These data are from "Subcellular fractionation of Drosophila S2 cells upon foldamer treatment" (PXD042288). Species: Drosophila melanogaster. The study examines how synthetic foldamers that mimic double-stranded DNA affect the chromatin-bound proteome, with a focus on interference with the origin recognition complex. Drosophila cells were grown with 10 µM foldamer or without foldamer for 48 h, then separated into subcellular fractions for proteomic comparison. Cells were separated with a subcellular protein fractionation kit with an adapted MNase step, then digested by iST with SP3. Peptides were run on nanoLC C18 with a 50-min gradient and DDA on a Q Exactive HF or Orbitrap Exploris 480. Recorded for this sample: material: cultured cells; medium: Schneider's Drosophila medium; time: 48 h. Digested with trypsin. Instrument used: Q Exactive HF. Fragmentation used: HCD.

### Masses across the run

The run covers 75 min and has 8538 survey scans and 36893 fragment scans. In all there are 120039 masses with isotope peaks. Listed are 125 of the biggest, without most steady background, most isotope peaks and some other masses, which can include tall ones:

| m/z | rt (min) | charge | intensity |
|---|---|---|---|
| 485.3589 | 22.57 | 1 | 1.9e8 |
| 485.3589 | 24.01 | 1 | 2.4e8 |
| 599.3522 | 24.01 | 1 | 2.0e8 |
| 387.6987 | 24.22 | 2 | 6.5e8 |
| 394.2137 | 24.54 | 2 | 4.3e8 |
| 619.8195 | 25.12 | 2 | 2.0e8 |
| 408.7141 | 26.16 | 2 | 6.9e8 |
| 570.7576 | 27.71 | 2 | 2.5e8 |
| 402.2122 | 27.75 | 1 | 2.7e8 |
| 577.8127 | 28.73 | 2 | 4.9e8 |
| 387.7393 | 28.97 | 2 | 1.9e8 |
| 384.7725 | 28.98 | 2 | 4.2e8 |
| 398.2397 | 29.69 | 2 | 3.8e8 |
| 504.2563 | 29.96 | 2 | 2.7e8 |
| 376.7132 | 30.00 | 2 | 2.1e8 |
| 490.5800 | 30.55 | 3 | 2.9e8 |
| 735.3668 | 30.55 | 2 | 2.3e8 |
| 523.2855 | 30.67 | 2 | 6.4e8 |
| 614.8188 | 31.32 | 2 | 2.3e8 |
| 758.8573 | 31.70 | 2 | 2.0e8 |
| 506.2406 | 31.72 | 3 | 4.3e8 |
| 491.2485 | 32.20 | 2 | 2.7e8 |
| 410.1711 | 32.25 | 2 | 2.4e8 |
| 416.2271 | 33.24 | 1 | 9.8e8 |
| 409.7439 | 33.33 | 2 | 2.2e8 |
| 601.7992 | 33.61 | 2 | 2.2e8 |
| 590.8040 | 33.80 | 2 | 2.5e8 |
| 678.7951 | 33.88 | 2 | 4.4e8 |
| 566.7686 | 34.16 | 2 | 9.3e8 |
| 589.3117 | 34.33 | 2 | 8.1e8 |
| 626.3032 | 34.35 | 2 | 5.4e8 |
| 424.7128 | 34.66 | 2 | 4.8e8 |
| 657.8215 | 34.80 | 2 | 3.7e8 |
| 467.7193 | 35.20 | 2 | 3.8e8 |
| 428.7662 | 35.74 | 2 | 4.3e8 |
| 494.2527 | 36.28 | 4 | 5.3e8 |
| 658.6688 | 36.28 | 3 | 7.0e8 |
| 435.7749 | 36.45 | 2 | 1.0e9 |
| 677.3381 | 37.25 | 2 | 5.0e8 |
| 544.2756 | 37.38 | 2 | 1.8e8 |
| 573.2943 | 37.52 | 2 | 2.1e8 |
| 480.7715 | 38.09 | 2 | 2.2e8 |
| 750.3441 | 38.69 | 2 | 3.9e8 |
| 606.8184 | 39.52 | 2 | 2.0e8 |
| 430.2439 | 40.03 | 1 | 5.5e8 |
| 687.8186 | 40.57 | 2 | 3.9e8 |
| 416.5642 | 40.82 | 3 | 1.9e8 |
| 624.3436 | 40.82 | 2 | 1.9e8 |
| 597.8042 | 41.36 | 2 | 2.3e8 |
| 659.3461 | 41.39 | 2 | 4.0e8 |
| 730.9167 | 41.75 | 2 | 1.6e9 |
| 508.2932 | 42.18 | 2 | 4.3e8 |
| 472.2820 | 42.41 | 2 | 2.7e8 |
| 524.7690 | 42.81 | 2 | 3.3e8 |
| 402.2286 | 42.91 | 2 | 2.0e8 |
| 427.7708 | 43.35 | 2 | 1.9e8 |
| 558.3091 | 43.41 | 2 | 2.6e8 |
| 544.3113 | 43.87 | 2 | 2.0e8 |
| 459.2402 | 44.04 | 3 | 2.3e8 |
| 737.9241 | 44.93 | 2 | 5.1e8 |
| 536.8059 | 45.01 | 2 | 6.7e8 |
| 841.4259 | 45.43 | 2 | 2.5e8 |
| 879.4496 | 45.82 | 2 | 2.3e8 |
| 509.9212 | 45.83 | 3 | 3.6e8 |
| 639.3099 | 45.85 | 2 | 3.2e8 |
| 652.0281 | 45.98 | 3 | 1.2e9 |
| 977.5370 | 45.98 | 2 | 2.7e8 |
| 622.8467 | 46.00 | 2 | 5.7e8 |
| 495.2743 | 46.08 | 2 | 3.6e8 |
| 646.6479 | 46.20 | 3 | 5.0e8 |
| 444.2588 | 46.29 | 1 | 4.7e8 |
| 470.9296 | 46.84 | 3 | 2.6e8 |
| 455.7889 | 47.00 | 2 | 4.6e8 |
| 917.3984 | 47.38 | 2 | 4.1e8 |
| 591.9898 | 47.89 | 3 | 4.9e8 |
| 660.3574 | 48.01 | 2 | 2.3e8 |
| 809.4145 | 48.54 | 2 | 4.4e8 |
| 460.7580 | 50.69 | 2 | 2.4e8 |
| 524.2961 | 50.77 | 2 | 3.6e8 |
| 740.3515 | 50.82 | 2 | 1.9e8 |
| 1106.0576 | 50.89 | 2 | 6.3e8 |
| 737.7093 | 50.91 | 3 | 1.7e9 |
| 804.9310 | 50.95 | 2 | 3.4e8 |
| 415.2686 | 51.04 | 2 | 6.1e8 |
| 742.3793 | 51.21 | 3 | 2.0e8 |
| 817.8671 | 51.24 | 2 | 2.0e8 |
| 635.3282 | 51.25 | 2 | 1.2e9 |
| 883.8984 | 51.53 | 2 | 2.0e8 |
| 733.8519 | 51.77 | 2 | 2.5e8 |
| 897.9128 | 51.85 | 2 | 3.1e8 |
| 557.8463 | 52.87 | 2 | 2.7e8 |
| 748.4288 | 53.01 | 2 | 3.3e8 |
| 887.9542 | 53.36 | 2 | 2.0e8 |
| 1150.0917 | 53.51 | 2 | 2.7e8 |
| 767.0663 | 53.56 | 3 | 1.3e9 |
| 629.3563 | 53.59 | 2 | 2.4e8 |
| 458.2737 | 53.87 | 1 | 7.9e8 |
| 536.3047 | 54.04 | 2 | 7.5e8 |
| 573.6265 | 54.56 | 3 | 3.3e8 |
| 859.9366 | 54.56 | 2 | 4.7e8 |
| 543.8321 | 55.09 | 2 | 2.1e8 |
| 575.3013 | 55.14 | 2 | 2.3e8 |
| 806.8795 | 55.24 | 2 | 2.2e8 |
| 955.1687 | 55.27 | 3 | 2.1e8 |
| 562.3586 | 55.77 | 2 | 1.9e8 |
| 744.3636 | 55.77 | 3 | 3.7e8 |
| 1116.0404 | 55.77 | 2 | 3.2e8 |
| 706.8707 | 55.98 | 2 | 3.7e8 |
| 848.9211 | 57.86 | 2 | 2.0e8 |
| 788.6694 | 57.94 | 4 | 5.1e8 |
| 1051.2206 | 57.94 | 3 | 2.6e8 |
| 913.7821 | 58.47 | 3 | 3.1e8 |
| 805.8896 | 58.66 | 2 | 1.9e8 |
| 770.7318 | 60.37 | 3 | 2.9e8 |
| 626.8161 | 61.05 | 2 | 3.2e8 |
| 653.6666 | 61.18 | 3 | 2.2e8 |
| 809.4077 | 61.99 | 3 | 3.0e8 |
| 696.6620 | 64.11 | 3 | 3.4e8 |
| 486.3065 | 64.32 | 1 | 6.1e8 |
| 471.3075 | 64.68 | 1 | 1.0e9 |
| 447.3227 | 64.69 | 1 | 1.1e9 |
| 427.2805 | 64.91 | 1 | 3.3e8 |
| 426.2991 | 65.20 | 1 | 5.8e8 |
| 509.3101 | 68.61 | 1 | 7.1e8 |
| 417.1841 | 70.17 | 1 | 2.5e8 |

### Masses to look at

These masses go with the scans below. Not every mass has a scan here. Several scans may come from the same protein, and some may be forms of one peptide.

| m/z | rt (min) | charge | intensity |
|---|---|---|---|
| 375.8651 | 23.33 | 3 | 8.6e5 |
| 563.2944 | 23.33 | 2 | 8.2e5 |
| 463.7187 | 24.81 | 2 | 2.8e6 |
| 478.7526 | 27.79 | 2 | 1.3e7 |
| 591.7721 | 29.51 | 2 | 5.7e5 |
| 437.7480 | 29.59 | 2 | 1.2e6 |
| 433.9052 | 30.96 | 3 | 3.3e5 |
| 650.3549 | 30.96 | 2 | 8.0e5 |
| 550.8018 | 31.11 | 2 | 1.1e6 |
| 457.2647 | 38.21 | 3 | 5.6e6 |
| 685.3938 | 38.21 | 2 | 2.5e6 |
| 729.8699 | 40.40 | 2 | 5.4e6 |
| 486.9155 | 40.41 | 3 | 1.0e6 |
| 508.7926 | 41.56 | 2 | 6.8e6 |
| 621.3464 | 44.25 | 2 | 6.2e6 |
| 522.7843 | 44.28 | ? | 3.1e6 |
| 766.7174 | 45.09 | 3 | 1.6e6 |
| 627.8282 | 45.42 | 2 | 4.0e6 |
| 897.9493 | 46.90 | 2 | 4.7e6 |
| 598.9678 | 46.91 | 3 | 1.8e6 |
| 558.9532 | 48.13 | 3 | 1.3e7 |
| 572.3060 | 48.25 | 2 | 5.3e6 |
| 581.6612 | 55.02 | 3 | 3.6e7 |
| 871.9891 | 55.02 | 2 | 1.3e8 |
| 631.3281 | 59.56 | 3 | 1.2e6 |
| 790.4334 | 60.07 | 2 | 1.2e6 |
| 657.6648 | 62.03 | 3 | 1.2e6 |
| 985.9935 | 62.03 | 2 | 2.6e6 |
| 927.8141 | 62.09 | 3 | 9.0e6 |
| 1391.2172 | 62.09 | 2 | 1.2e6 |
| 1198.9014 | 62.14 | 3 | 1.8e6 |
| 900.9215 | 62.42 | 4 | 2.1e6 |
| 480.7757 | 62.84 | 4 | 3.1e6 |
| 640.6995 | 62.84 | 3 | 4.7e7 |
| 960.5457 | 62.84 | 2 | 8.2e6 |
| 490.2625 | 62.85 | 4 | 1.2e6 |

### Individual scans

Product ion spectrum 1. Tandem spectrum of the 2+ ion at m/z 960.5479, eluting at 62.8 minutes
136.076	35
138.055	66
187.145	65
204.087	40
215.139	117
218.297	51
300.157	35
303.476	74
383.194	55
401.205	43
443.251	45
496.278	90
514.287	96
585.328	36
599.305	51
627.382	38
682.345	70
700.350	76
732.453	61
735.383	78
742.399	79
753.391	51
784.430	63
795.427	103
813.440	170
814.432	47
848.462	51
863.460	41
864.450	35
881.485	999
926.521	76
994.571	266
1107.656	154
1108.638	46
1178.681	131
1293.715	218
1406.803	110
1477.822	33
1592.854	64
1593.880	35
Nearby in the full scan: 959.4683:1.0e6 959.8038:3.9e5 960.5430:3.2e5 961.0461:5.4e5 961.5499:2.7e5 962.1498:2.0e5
Ions assigned: 784.430 = y7, 881.485 = y8 +P, 994.571 = y9 +L, 1107.656 = y10 +I, 1178.681 = y11 +A, 1293.715 = y12 +D, 1406.803 = y13 +L, 1477.822 = y14 +A, 1592.854 = y15 +D, 215.139 = b2 +TL, 443.251 = b4 +ID, 514.287 = b5 +A, 742.399 = b7 +LD, 813.440 = b8 +A, 926.521 = b9 +I, 864.450 = y8-NH3, 496.278 = b5-H2O, 795.427 = b8-H2O, 187.145 = a2, 300.157 = int IDA
Plausible peptides:
1. TLIDALDAILPPARPTDK | confident
Source protein: Elongation factor 1-alpha 1 (eEF1alpha1, P08736)

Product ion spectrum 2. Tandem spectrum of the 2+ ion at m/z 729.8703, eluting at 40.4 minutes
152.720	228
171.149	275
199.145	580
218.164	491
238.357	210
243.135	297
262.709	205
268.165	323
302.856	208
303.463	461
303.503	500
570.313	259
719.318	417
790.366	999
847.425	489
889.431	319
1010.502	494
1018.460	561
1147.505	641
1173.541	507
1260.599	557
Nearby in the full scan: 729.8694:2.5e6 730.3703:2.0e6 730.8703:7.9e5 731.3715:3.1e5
Ions assigned: 719.318 = y7, 790.366 = y8 +A, 889.431 = y9 +V, 1018.460 = y10 +E, 1147.505 = y11 +E, 1260.599 = y12 +I, 199.145 = b2 +VV, 570.313 = b5 +IEE, 171.149 = a2, 243.135 = int IE
Plausible peptides:
1. VVIEEVAGEEDAAK | fairly confident
Source protein: Thioredoxin domain-containing protein 5 homolog (prtp, Q9VYV3)

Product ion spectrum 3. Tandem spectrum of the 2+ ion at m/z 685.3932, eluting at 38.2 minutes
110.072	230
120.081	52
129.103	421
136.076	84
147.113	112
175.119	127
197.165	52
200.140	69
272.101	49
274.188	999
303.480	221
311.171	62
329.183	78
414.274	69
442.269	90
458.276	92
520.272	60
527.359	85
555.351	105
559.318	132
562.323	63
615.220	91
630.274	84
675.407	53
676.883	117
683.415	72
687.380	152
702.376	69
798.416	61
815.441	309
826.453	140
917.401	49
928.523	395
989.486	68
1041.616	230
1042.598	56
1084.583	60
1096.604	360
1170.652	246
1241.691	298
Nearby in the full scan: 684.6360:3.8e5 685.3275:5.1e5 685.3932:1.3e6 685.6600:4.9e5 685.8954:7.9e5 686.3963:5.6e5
Ions assigned: 175.119 = y1 +R, 274.188 = y2 +V, 559.318 = y5 +GID, 687.380 = y6 +Q, 815.441 = y7 +Q, 928.523 = y8 +L, 1041.616 = y9 +L, 1170.652 = y10 +E, 1241.691 = y11 +A, 200.140 = b2 +KA, 329.183 = b3 +E, 442.269 = b4 +L, 555.351 = b5 +L, 683.415 = b6 +Q, 1096.604 = b10, 798.416 = y7-NH3, 311.171 = b3-H2O, 414.274 = a4, 527.359 = a5, 676.883 = precursor-NH3++
Plausible peptides:
1. KAELLQQGIDVR | confident
Source protein: V-type proton ATPase subunit D 1 (Vha36-1, Q9V7D2)

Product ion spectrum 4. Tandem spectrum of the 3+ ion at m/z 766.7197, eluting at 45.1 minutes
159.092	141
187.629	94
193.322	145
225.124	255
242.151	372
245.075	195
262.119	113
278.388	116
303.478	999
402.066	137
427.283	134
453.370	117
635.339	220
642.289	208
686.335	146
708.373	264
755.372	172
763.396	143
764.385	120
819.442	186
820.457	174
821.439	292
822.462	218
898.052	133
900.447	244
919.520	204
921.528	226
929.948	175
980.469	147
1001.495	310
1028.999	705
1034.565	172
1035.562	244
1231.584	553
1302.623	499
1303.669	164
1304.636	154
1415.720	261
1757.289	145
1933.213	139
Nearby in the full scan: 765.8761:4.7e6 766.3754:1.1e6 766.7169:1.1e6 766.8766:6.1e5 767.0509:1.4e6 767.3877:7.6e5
Ions assigned: nothing assigned
Plausible peptides: no reliable match

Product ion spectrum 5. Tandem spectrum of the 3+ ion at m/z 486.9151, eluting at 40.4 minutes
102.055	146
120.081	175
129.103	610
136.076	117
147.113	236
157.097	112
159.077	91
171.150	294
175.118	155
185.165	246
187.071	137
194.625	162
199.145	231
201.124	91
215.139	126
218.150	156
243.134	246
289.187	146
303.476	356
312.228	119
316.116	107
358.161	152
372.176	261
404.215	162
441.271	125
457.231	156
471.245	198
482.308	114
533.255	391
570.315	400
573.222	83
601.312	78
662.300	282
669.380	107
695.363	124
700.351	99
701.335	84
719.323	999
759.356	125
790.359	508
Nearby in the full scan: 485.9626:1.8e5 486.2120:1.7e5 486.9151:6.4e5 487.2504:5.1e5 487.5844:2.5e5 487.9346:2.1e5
Same neutral mass as scan 2, at another charge and at about the same time. Shared peaks include that scan's b2, b5, y7 and y8.
Ions assigned: 147.113 = y1 +K, 218.150 = y2 +A, 289.187 = y3 +A, 404.215 = y4 +D, 533.255 = y5 +E, 662.300 = y6 +E, 719.323 = y7 +G, 790.359 = y8 +A, 199.145 = b2 +VV, 312.228 = b3 +I, 441.271 = b4 +E, 570.315 = b5 +E, 669.380 = b6 +V, 129.103 = y1-H2O, 201.124 = y2-NH3, 171.150 = a2, 159.077 = int GE-CO, 187.071 = int GE, 215.139 = int IE-CO, 243.134 = int IE, 316.116 = int GEE, 358.161 = int EEV, 372.176 = int IEE, 471.245 = int VIEE, 102.055 = imm. E
Plausible peptides:
1. VVIEEVAGEEDAAK | confident
Source protein: Thioredoxin domain-containing protein 5 homolog (prtp, Q9VYV3)

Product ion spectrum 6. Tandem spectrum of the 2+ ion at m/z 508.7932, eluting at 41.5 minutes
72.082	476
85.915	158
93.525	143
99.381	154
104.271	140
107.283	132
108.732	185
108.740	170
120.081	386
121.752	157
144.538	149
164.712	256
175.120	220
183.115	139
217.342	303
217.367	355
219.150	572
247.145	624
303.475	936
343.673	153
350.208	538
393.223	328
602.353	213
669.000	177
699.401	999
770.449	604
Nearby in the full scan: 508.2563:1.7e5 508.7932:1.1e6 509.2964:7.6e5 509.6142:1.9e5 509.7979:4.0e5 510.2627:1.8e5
Ions assigned: 602.353 = y6, 699.401 = y7 +P, 350.208 = y7++, 770.449 = y8 +A, 247.145 = b2 +VF, 219.150 = a2, 72.082 = imm. V, 120.081 = imm. F
Plausible peptides:
1. VFAPGEIGVK | fairly confident
Source protein: Elongator complex protein 6 (Elp6, Q9VFW4)

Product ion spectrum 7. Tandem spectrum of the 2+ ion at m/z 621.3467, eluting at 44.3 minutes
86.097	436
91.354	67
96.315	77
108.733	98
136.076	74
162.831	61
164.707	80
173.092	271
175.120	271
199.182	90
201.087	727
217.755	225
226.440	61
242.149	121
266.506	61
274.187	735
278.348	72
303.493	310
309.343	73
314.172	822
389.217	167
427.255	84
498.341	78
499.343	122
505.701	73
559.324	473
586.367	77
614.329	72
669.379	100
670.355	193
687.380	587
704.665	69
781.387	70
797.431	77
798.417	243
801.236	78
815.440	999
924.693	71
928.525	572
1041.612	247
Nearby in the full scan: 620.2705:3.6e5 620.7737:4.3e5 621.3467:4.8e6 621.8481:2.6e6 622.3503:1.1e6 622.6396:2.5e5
Compared with scan 3, the neutral mass is about 128.09 Da lighter. Shared peaks include that scan's y1, y2, y5, y6, y7, y8 and y9. Shifted by that mass: that scan's b3 to 201.087 (b2 here), b4 to 314.172 (b3 here), b5 to 427.255 (b4 here).
Ions assigned: 175.120 = y1 +R, 274.187 = y2 +V, 389.217 = y3 +D, 559.324 = y5 +GI, 687.380 = y6 +Q, 815.440 = y7 +Q, 928.525 = y8 +L, 1041.612 = y9 +L, 201.087 = b2 +AE, 314.172 = b3 +L, 427.255 = b4 +L, 670.355 = y6-NH3, 797.431 = y7-H2O, 798.417 = y7-NH3, 173.092 = a2, 242.149 = int LQ, 86.097 = imm. L/I
Plausible peptides:
1. AELLQQGIDVR | confident
Source protein: V-type proton ATPase subunit D 1 (Vha36-1, Q9V7D2)

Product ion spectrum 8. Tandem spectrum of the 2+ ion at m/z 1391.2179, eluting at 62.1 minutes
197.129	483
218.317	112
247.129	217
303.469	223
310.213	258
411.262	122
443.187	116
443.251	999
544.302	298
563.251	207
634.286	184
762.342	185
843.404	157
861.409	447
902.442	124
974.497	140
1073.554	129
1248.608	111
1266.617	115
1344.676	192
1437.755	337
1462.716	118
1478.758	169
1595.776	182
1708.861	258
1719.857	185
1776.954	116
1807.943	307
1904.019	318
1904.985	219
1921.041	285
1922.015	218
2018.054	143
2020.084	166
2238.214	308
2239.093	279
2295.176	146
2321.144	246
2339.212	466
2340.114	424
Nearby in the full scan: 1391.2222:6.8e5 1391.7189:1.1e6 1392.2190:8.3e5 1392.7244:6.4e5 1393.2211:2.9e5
Ions assigned: 247.129 = y2 +LD, 443.251 = y4 +PV, 544.302 = y5 +T, 1344.676 = y13, 1595.776 = y15 +NH, 1708.861 = y16 +L, 1807.943 = y17 +V, 1921.041 = y18 +I, 2020.084 = y19 +V, 563.251 = b6, 634.286 = b7 +A, 762.342 = b8 +Q, 861.409 = b9 +V, 974.497 = b10 +I, 1073.554 = b11 +V, 1437.755 = b14 +LNH, 1719.857 = b17 +PGQ, 1904.019 = b19 +IA, 2018.054 = b20 +N, 2339.212 = b23 +GYT, 843.404 = b9-H2O, 2321.144 = b23-H2O, 197.129 = int PV, 310.213 = int PVL, 411.262 = int TPVL
Plausible peptides:
1. GAADFTAQVIVLNHPGQIANGYTPVLD | confident
Source protein: Elongation factor 1-alpha 1 (eEF1alpha1, P08736) (or a close relative)

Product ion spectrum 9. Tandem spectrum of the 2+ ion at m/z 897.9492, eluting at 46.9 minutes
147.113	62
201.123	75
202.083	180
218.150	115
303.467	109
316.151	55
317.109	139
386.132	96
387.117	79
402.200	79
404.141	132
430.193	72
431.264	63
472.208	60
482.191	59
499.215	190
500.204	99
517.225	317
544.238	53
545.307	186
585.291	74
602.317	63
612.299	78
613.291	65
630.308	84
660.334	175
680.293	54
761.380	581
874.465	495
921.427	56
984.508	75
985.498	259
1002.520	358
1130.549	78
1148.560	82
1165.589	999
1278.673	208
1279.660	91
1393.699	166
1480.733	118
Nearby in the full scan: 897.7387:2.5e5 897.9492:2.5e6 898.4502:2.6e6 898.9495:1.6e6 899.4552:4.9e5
Ions assigned: 147.113 = y1 +K, 218.150 = y2 +A, 431.264 = y4 +NV, 545.307 = y5 +N, 660.334 = y6 +D, 761.380 = y7 +T, 874.465 = y8 +L, 1002.520 = y9 +Q, 1165.589 = y10 +Y, 1278.673 = y11 +I, 1393.699 = y12 +D, 1480.733 = y13 +S, 201.123 = b2 +LS, 402.200 = b4 +NS, 517.225 = b5 +D, 630.308 = b6 +I, 921.427 = b8 +YQ, 984.508 = y9-H2O, 985.498 = y9-NH3, 1148.560 = y10-NH3, 499.215 = b5-H2O, 500.204 = b5-NH3, 612.299 = b6-H2O, 613.291 = b6-NH3, 602.317 = a6, 202.083 = int SN, 316.151 = int SDI, 317.109 = int NSD, 404.141 = int SNSD, 430.193 = int NSDI
Plausible peptides:
1. LSNSDIYQLTDNNVAK | confident
Source protein: Elongator complex protein 6 (Elp6, Q9VFW4)

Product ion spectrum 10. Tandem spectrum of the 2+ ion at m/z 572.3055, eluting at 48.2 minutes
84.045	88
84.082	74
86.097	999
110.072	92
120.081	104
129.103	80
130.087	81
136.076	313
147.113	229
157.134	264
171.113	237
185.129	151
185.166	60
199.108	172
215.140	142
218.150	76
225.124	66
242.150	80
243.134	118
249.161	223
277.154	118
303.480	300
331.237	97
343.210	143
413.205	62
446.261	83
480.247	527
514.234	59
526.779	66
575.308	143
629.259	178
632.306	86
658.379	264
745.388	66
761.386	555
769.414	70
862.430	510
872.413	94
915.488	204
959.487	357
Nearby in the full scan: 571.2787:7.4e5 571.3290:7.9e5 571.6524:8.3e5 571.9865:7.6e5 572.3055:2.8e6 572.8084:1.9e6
Ions assigned: 147.113 = y1 +K, 218.150 = y2 +A, 331.237 = y3 +L, 446.261 = y4 +D, 575.308 = y5 +E, 761.386 = y6 +W, 862.430 = y7 +T, 959.487 = y8 +P, 480.247 = y8++, 185.129 = b2 +LA, 129.103 = y1-H2O, 130.087 = y1-NH3, 157.134 = a2, 171.113 = int PT-CO, 199.108 = int PT, 514.234 = int PTWE, 629.259 = int PTWED, 84.045 = imm. E-H2O, 84.082 = imm. K-NH3, 86.097 = imm. L/I
Plausible peptides:
1. LAPTWEDLAK | confident
Source protein: Thioredoxin domain-containing protein 5 homolog (prtp, Q9VYV3)
Apparently also in the isolation window: IYVLATHGLLSSDAPR, charge 3, m/z 571.65; its peaks: 277.154 = b2, 343.210 = y3, 632.306 = y6, 745.388 = y7, 915.488 = y9

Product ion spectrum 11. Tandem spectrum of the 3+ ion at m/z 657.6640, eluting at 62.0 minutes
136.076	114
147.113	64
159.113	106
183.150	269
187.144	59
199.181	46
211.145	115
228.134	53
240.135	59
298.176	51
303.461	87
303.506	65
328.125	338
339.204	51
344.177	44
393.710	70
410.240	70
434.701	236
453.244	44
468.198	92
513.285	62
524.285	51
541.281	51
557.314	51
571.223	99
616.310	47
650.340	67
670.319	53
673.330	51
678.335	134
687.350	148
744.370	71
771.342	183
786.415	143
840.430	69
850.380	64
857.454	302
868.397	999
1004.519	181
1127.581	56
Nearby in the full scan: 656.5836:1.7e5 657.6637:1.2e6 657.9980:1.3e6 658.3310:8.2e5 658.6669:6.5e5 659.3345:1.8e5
Ions assigned: 328.125 = y3 +HGD, 571.223 = y5 +GW, 771.342 = y7 +IS, 868.397 = y8 +P, 434.701 = y8++, 678.335 = y13++, 616.310 = b6, 687.350 = b7 +A, 786.415 = b8 +V, 857.454 = b9 +A, 1004.519 = b10 +F, 850.380 = y8-H2O, 670.319 = b7-NH3, 840.430 = b9-NH3, 183.150 = int PI-CO, 211.145 = int PI, 240.135 = int PAA, 298.176 = int PIS, 339.204 = int PAAV, 410.240 = int PAAVA, 468.198 = int SGWH, 541.281 = int PISGW, 136.076 = imm. Y
Plausible peptides:
1. IGYNPAAVAFVPISGWHGD | confident
Source protein: Elongation factor 1-alpha 1 (eEF1alpha1, P08736)

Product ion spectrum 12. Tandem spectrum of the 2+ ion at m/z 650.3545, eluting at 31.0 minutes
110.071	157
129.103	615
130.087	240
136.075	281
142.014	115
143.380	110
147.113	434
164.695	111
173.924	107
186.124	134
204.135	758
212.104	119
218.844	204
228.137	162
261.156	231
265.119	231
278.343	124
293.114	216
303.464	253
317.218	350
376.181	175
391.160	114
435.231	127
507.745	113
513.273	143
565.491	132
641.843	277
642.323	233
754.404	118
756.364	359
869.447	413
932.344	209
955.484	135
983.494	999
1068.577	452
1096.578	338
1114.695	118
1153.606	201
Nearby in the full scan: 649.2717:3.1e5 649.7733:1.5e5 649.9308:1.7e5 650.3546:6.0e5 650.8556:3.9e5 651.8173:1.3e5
Ions assigned: 147.113 = y1 +K, 204.135 = y2 +G, 317.218 = y3 +I, 513.273 = b4, 642.323 = b5 +E, 756.364 = b6 +N, 869.447 = b7 +L, 435.231 = b7++, 983.494 = b8 +N, 1096.578 = b9 +I, 1153.606 = b10 +G, 129.103 = y1-H2O, 130.087 = y1-NH3, 186.124 = y2-H2O, 1068.577 = a9, 641.843 = precursor-NH3++, 228.137 = int QV
Plausible peptides:
1. REQVENLNIGK | confident
Source protein: Thioredoxin domain-containing protein 5 homolog (prtp, Q9VYV3)

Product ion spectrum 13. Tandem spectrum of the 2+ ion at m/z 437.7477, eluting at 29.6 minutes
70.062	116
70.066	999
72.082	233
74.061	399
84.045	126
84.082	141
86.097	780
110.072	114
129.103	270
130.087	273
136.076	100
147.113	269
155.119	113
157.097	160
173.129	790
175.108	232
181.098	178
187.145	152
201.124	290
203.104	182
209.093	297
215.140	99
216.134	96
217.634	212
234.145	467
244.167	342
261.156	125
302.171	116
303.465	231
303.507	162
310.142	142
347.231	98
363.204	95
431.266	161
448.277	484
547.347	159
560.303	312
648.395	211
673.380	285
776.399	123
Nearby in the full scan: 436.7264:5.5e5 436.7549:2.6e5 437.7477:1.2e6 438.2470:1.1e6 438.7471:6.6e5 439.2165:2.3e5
Ions assigned: 147.113 = y1 +K, 234.145 = y2 +S, 347.231 = y3 +I, 448.277 = y4 +T, 547.347 = y5 +V, 648.395 = y6 +T, 129.103 = y1-H2O, 130.087 = y1-NH3, 216.134 = y2-H2O, 209.093 = b2-H2O, 310.142 = b3-H2O, 173.129 = int TV-CO, 187.145 = int TI-CO, 201.124 = int TV, 215.140 = int TI, 302.171 = int TVT, 70.066 = imm. P, 72.082 = imm. V, 74.061 = imm. T, 84.045 = imm. E-H2O, 84.082 = imm. K-NH3, 86.097 = imm. L/I
Plausible peptides:
1. EPTVTISK | confident
Source protein: Thioredoxin domain-containing protein 5 homolog (prtp, Q9VYV3)

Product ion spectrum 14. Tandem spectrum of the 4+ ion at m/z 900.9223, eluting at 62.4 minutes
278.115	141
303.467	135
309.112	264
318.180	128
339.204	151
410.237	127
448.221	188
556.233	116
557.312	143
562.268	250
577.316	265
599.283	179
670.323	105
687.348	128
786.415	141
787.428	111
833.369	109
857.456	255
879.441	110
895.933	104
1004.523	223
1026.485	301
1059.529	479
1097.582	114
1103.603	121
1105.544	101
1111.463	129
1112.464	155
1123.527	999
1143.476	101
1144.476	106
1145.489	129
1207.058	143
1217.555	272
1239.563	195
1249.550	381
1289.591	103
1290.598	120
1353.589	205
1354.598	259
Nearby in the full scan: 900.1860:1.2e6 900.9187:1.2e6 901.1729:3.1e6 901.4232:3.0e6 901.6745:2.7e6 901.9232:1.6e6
Ions assigned: 577.316 = y4, 1026.485 = y8, 1123.527 = y9 +P, 562.268 = y9++, 1144.476 = y19++, 1249.550 = y21++ +PI, 833.369 = y21+++, 448.221 = b4, 687.348 = b7 +PAA, 786.415 = b8 +V, 857.456 = b9 +A, 1004.523 = b10 +F, 1103.603 = b11 +V, 1239.563 = b23++, 1059.529 = y9-CH4SO, 599.283 = b6-NH3, 670.323 = b7-NH3, 278.115 = int YN, 318.180 = int VAF, 339.204 = int PAAV, 557.312 = int PAAVAF
Plausible peptides:
1. IGYNPAAVAFVPISGWHGDNMLEPSTNM[Oxidation]PWFK + a potassium ion in place of a proton (+37.956 Da) (site open) | tentative
Source protein: Elongation factor 1-alpha 1 (eEF1alpha1, P08736), if the peptide is right

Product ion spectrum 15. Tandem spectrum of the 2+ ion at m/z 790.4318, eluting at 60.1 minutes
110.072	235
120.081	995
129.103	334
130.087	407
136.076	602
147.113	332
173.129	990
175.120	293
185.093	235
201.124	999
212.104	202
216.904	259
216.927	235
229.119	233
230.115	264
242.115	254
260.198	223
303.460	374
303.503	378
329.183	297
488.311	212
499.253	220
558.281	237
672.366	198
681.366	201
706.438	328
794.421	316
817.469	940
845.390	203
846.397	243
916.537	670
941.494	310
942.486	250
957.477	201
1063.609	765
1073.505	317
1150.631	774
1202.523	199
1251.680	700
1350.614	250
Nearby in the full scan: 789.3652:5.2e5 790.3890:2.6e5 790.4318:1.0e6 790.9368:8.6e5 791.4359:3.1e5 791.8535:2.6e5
Ions assigned: 147.113 = y1 +K, 260.198 = y2 +I, 488.311 = y4 +EV, 817.469 = y7 +TLD, 916.537 = y8 +V, 1063.609 = y9 +F, 1150.631 = y10 +S, 1251.680 = y11 +T, 201.124 = b2 +SL, 329.183 = b3 +Q, 129.103 = y1-H2O, 130.087 = y1-NH3, 681.366 = y12-H2O++, 499.253 = b5-H2O, 173.129 = a2, 212.104 = int QT-H2O, 229.119 = int LD, 230.115 = int QT, 120.081 = imm. F
Plausible peptides:
1. SLQTSFVTLDEVIK | confident
Source protein: V-type proton ATPase subunit D 1 (Vha36-1, Q9V7D2)

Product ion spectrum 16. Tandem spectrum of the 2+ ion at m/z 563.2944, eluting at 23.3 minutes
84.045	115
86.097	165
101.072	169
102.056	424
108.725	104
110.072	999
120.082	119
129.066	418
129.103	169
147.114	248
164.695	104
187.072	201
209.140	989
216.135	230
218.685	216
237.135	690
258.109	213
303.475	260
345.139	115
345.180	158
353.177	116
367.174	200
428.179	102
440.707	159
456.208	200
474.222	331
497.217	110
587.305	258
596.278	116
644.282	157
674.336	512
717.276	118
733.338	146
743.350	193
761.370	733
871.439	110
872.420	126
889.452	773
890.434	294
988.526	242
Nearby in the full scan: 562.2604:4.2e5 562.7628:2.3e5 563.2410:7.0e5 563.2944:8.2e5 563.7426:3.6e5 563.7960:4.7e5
Ions assigned: 147.114 = y1 +K, 889.452 = y8, 988.526 = y9 +V, 237.135 = b2 +HV, 596.278 = b6, 733.338 = b7 +H, 367.174 = b7++, 440.707 = b8++ +F, 129.103 = y1-H2O, 871.439 = y8-H2O, 872.420 = y8-NH3, 209.140 = a2, 345.180 = int VSTG, 110.072 = imm. H, 120.082 = imm. F
Plausible peptides:
1. HVSTGNHFVK | confident
Source protein: Thioredoxin domain-containing protein 5 homolog (prtp, Q9VYV3)

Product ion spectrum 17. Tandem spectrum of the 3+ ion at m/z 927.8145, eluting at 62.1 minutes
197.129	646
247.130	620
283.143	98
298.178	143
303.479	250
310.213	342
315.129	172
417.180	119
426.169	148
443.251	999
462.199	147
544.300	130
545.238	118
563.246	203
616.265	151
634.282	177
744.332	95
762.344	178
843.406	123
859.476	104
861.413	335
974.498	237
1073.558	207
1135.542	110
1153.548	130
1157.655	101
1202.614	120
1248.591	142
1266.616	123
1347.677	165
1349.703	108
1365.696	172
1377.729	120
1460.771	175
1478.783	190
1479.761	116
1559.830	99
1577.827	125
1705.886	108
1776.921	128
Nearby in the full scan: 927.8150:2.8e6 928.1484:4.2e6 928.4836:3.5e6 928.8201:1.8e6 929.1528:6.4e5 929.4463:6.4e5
The same neutral mass as scan 8, in a different charge state and at about the same time. Recurring here: scan 8's b7, b8, b9, b10, b11, y2, y4 and y5.
Ions assigned: 247.130 = y2 +LD, 443.251 = y4 +PV, 544.300 = y5 +T, 315.129 = b4, 462.199 = b5 +F, 563.246 = b6 +T, 634.282 = b7 +A, 762.344 = b8 +Q, 861.413 = b9 +V, 974.498 = b10 +I, 1073.558 = b11 +V, 545.238 = b6-H2O, 744.332 = b8-H2O, 843.406 = b9-H2O, 197.129 = int PV, 298.178 = int TPV, 310.213 = int PVL
Plausible peptides:
1. GAADFTAQVIVLNHPGQIANGYTPVLD | fairly confident
Source protein: Elongation factor 1-alpha 1 (eEF1alpha1, P08736) (or a close relative)

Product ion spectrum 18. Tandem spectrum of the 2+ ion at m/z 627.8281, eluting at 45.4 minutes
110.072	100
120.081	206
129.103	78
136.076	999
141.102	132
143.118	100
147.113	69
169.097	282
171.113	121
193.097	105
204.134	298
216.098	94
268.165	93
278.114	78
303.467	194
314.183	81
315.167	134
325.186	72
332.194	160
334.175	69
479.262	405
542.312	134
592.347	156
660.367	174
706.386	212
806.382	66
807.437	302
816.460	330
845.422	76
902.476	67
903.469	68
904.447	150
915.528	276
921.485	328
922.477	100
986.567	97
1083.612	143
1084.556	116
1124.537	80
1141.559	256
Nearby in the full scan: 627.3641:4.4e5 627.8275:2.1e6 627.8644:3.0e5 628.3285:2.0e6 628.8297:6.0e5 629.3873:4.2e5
Ions assigned: 147.113 = y1 +K, 204.134 = y2 +G, 332.194 = y3 +Q, 479.262 = y4 +F, 592.347 = y5 +I, 706.386 = y6 +N, 807.437 = y7 +T, 921.485 = y8 +N, 1084.556 = y9 +Y, 1141.559 = y10 +G, 171.113 = b2 +LG, 334.175 = b3 +Y, 129.103 = y1-H2O, 314.183 = y3-H2O, 315.167 = y3-NH3, 903.469 = y8-H2O, 904.447 = y8-NH3, 1124.537 = y10-NH3, 143.118 = a2, 216.098 = int NT, 278.114 = int YN, 120.081 = imm. F, 136.076 = imm. Y
Plausible peptides:
1. LGYNTNIFQGK | confident
Source protein: Elongator complex protein 6 (Elp6, Q9VFW4)

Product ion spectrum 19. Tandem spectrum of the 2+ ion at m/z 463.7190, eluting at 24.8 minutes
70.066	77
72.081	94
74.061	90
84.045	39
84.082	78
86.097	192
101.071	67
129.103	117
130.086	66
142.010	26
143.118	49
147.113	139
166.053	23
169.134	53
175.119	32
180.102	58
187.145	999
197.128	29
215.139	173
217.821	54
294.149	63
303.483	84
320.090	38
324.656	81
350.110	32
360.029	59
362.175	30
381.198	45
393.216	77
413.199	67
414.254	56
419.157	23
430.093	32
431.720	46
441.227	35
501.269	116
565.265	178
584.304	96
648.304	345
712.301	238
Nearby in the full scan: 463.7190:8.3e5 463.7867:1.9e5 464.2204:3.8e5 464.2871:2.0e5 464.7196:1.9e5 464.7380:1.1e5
Ions assigned: 147.113 = y1 +K, 294.149 = y2 +M[Oxidation], 393.216 = y3 +V, 565.265 = y5 +GD, 712.301 = y6 +M[Oxidation], 413.199 = y7++ +L, 215.139 = b2 +TL, 362.175 = b3 +M[Oxidation], 129.103 = y1-H2O, 130.086 = y1-NH3, 501.269 = y5-CH4SO, 648.304 = y6-CH4SO, 381.198 = y7-CH4SO++, 197.128 = b2-H2O, 74.061 = a1, 187.145 = a2, 431.720 = precursor-CH4SO++, 320.090 = int M[Oxidation]GD, 419.157 = int M[Oxidation]GDV, 72.081 = imm. V, 84.082 = imm. K-NH3, 86.097 = imm. L/I
Plausible peptides:
1. TLM[Oxidation]GDVM[Oxidation]K | confident
Source protein: V-type proton ATPase subunit D 1 (Vha36-1, Q9V7D2)

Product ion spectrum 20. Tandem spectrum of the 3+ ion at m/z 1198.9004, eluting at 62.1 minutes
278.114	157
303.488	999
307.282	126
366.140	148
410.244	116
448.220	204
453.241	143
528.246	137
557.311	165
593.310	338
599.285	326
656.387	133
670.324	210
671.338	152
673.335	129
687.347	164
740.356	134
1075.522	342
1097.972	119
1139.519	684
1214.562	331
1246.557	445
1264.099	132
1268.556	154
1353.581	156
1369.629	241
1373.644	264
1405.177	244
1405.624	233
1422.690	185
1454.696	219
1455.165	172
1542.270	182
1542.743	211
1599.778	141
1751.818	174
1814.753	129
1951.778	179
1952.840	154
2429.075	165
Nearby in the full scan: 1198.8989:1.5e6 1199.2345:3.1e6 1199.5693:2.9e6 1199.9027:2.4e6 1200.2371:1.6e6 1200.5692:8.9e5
Ions assigned: 740.356 = y5, 1139.519 = y9, 1268.556 = y10 +E, 1814.753 = y15, 1097.972 = y18++ +GWH, 1246.557 = y21++ +PIS, 1369.629 = y23++ +FV, 1454.696 = y25++ +VA, 448.220 = b4, 687.347 = b7 +PAA, 1214.562 = y21-CH4SO++, 528.246 = b5-NH3, 599.285 = b6-NH3, 670.324 = b7-NH3, 410.244 = int PAAVA, 557.311 = int PAAVAF
Plausible peptides:
1. IGYNPAAVAFVPISGWHGDNM[Oxidation]LEPSTNM[Dioxidation]PWFK | doubtful
2. IGYNPAAVAFVPISGWHGDNM[Oxidation]LEPSTNMPW[Dioxidation]FK | doubtful
The peaks do not settle the modification site.
Source protein: Elongation factor 1-alpha 1 (eEF1alpha1, P08736), if the peptide is right

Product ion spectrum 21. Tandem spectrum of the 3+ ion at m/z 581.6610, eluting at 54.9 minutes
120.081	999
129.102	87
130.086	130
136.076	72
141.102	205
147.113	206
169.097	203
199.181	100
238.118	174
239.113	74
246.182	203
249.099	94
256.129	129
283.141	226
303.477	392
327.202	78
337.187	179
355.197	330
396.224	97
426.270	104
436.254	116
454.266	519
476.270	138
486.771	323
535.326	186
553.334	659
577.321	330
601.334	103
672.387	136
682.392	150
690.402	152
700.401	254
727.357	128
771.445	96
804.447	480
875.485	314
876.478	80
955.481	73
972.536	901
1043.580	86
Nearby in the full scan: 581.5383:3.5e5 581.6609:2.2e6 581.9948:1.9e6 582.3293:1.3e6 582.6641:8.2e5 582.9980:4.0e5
Ions assigned: 147.113 = y1 +K, 246.182 = y2 +V, 476.270 = y4 +TE, 577.321 = y5 +T, 690.402 = y6 +I, 804.447 = y7 +N, 875.485 = y8 +A, 972.536 = y9 +P, 486.771 = y9++, 1043.580 = y10 +A, 256.129 = b3 +PGT, 355.197 = b4 +V, 454.266 = b5 +V, 553.334 = b6 +V, 700.401 = b7 +F, 771.445 = b8 +A, 129.102 = y1-H2O, 130.086 = y1-NH3, 672.387 = y6-H2O, 238.118 = b3-H2O, 337.187 = b4-H2O, 436.254 = b5-H2O, 535.326 = b6-H2O, 682.392 = b7-H2O, 327.202 = a4, 426.270 = a5, 141.102 = int AP-CO, 169.097 = int AP, 283.141 = int PAN, 396.224 = int PANI, 120.081 = imm. F
Plausible peptides:
1. PGTVVVFAPANITTEVK | confident
Source protein: Elongation factor 1-alpha 1 (eEF1alpha1, P08736)

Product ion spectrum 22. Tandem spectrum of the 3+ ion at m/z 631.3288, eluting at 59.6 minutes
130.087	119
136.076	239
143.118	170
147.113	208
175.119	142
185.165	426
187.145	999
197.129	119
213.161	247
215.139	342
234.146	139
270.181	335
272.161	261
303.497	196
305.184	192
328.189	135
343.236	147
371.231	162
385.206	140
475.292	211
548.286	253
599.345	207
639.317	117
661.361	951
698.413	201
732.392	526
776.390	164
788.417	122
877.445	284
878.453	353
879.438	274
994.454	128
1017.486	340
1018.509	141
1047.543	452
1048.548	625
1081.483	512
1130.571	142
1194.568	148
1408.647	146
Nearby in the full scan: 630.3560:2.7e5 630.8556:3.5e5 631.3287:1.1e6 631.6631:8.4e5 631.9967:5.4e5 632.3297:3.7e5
Ions assigned: 147.113 = y1 +K, 234.146 = y2 +S, 305.184 = y3 +A, 475.292 = y5 +GL, 661.361 = y7 +GE, 732.392 = y8 +A, 879.438 = y9 +M[Oxidation], 994.454 = y10 +D, 1081.483 = y11 +S, 1194.568 = y12 +L, 1408.647 = y14 +DV, 215.139 = b2 +TL, 272.161 = b3 +G, 371.231 = b4 +V, 599.345 = b6 +ID, 698.413 = b7 +V, 130.087 = y1-NH3, 1017.486 = y11-CH4SO, 1130.571 = y12-CH4SO, 197.129 = b2-H2O, 187.145 = a2, 343.236 = a4, 185.165 = int VI-CO, 213.161 = int VI, 270.181 = int LGV, 328.189 = int VID
Plausible peptides:
1. TLGVIDVLSDM[Oxidation]AGEGLASK | confident
Source protein: Elongator complex protein 6 (Elp6, Q9VFW4)

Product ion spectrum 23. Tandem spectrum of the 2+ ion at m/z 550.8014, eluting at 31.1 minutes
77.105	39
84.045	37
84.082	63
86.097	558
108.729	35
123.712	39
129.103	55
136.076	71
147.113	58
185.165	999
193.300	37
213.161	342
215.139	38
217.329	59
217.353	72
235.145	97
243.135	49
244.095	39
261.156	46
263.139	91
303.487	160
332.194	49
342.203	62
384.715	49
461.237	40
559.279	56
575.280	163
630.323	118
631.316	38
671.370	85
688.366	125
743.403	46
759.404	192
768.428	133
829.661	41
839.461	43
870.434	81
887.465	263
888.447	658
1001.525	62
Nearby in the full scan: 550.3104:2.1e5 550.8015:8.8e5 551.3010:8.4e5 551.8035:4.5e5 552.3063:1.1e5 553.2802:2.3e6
Ions assigned: 147.113 = y1 +K, 261.156 = y2 +N, 332.194 = y3 +A, 461.237 = y4 +E, 575.280 = y5 +N, 688.366 = y6 +I, 759.404 = y7 +A, 888.447 = y8 +E, 1001.525 = y9 +I, 213.161 = b2 +VI, 342.203 = b3 +E, 129.103 = y1-H2O, 870.434 = y8-H2O, 185.165 = a2, 215.139 = int IE-CO, 243.135 = int IE, 244.095 = int NE, 84.045 = imm. E-H2O, 84.082 = imm. K-NH3, 86.097 = imm. L/I
Plausible peptides:
1. VIEAINEANK | confident
Source protein: GH10002p (Dmel\CG6013, Q9VE08)

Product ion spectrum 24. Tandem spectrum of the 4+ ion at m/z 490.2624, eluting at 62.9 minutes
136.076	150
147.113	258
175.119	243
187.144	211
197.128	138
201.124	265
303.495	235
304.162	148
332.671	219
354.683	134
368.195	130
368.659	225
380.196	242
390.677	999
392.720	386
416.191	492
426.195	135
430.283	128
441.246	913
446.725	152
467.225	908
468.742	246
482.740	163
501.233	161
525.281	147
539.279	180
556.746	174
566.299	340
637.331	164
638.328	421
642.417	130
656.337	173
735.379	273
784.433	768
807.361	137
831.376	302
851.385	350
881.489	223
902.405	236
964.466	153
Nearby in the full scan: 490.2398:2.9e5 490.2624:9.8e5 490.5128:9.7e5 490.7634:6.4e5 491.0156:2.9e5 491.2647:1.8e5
Ions assigned: 147.113 = y1 +K, 784.433 = y7, 392.720 = y7++, 881.489 = y8 +P, 441.246 = y8++, 851.385 = b8, 964.466 = b9 +I, 197.128 = b2-H2O, 187.144 = a2, 638.328 = int PARPTD
Plausible peptides:
1. TLIDALDAILPPARPTDK with a calcium ion in place of two protons (+37.947 Da); the site is not settled | tentative
Source protein: Elongation factor 1-alpha 1 (eEF1alpha1, P08736), if the peptide is right

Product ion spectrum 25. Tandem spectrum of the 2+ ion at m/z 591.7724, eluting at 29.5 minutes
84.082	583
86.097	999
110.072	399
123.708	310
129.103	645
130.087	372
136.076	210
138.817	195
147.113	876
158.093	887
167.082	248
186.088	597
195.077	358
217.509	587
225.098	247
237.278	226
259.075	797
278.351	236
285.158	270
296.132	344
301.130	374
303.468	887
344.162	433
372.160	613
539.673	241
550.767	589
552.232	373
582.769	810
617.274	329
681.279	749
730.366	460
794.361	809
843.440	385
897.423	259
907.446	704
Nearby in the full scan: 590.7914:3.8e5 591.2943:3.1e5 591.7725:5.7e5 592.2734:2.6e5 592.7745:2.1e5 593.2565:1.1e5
Ions assigned: 147.113 = y1 +K, 552.232 = y4 +EM[Oxidation]E, 681.279 = y5 +E, 794.361 = y6 +L, 907.446 = y7 +I, 129.103 = y1-H2O, 130.087 = y1-NH3, 617.274 = y5-CH4SO, 730.366 = y6-CH4SO, 259.075 = b2-NH3, 372.160 = b3-NH3, 582.769 = precursor-H2O++, 84.082 = imm. K-NH3, 86.097 = imm. L/I
Plausible peptides:
1. QM[Oxidation]ILEEM[Oxidation]EK | confident
Source protein: GH10002p (Dmel\CG6013, Q9VE08)

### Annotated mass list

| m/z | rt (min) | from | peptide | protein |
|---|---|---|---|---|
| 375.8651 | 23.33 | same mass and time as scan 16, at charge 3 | HVSTGNHFVK | prtp |
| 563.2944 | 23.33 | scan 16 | HVSTGNHFVK | prtp |
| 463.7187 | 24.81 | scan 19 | TLM[Oxidation]GDVM[Oxidation]K | Vha36-1 |
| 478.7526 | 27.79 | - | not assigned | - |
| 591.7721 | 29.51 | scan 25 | QM[Oxidation]ILEEM[Oxidation]EK | GH10002p (Q9VE08) |
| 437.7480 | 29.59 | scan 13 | EPTVTISK | prtp |
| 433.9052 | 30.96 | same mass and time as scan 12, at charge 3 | REQVENLNIGK | prtp |
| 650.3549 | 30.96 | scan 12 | REQVENLNIGK | prtp |
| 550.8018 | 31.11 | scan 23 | VIEAINEANK | GH10002p (Q9VE08) |
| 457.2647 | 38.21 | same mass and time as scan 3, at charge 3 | KAELLQQGIDVR | Vha36-1 |
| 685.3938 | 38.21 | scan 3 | KAELLQQGIDVR | Vha36-1 |
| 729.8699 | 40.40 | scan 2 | VVIEEVAGEEDAAK | prtp |
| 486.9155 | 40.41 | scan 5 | VVIEEVAGEEDAAK | prtp |
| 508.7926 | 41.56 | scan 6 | VFAPGEIGVK | Elp6 |
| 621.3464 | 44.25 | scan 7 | AELLQQGIDVR | Vha36-1 |
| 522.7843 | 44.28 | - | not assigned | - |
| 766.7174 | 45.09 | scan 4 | not assigned | - |
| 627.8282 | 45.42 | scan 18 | LGYNTNIFQGK | Elp6 |
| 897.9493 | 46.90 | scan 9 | LSNSDIYQLTDNNVAK | Elp6 |
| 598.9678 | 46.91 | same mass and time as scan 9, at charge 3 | LSNSDIYQLTDNNVAK | Elp6 |
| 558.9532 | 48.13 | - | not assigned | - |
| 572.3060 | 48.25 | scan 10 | LAPTWEDLAK | prtp |
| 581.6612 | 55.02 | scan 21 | PGTVVVFAPANITTEVK | eEF1alpha1 |
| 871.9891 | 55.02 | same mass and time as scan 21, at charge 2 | PGTVVVFAPANITTEVK | eEF1alpha1 |
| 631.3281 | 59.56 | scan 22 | TLGVIDVLSDM[Oxidation]AGEGLASK | Elp6 |
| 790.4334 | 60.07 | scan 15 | SLQTSFVTLDEVIK | Vha36-1 |
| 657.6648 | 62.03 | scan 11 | IGYNPAAVAFVPISGWHGD | eEF1alpha1 |
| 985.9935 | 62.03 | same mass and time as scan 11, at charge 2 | IGYNPAAVAFVPISGWHGD | eEF1alpha1 |
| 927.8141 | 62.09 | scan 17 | GAADFTAQVIVLNHPGQIANGYTPVLD | eEF1alpha1 (or a close relative) |
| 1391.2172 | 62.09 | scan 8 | GAADFTAQVIVLNHPGQIANGYTPVLD | eEF1alpha1 (or a close relative) |
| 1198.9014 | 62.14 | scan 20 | IGYNPAAVAFVPISGWHGDNM[Oxidation]LEPSTNM[Dioxidation]PWFK (only a guess) | eEF1alpha1, if the peptide is right |
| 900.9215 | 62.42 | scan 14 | IGYNPAAVAFVPISGWHGDNMLEPSTNM[Oxidation]PWFK, carrying a potassium ion in place of a proton (+37.956 Da) at an undetermined site (only a guess) | eEF1alpha1, if the peptide is right |
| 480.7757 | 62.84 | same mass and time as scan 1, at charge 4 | TLIDALDAILPPARPTDK | eEF1alpha1 |
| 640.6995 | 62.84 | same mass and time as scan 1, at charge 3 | TLIDALDAILPPARPTDK | eEF1alpha1 |
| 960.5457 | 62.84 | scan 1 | TLIDALDAILPPARPTDK | eEF1alpha1 |
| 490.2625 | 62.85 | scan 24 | TLIDALDAILPPARPTDK plus a calcium ion in place of two protons (+37.947 Da), site not determined (only a guess) | eEF1alpha1, if the peptide is right |

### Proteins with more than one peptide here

- Scans 1, 8, 11, 17 and 21: 4 peptides of Elongation factor 1-alpha 1 (eEF1alpha1, P08736). These scans cover residues 181-199, 227-244, 274-290 and 336-362 of its 463 residues. 1 of the peptides could also come from a close relative. Scans 14, 20 and 24 may belong here too.
- Scans 2, 5, 10, 12, 13 and 16: 5 peptides of Thioredoxin domain-containing protein 5 homolog (prtp, Q9VYV3). These scans cover residues 157-167, 179-188, 200-209, 214-221 and 287-300 of its 416 residues.
- Scans 3, 7, 15 and 19: 4 peptides of V-type proton ATPase subunit D 1 (Vha36-1, Q9V7D2). These scans cover residues 56-63, 150-163 and 220-231 of its 246 residues.
- Scans 6, 9, 18 and 22: 4 peptides of Elongator complex protein 6 (Elp6, Q9VFW4). These scans cover residues 68-97, 172-187 and 241-250 of its 251 residues.
- Scans 23 and 25: 2 peptides of GH10002p (Dmel\CG6013, Q9VE08). These scans cover residues 94-102 and 106-115 of its 213 residues.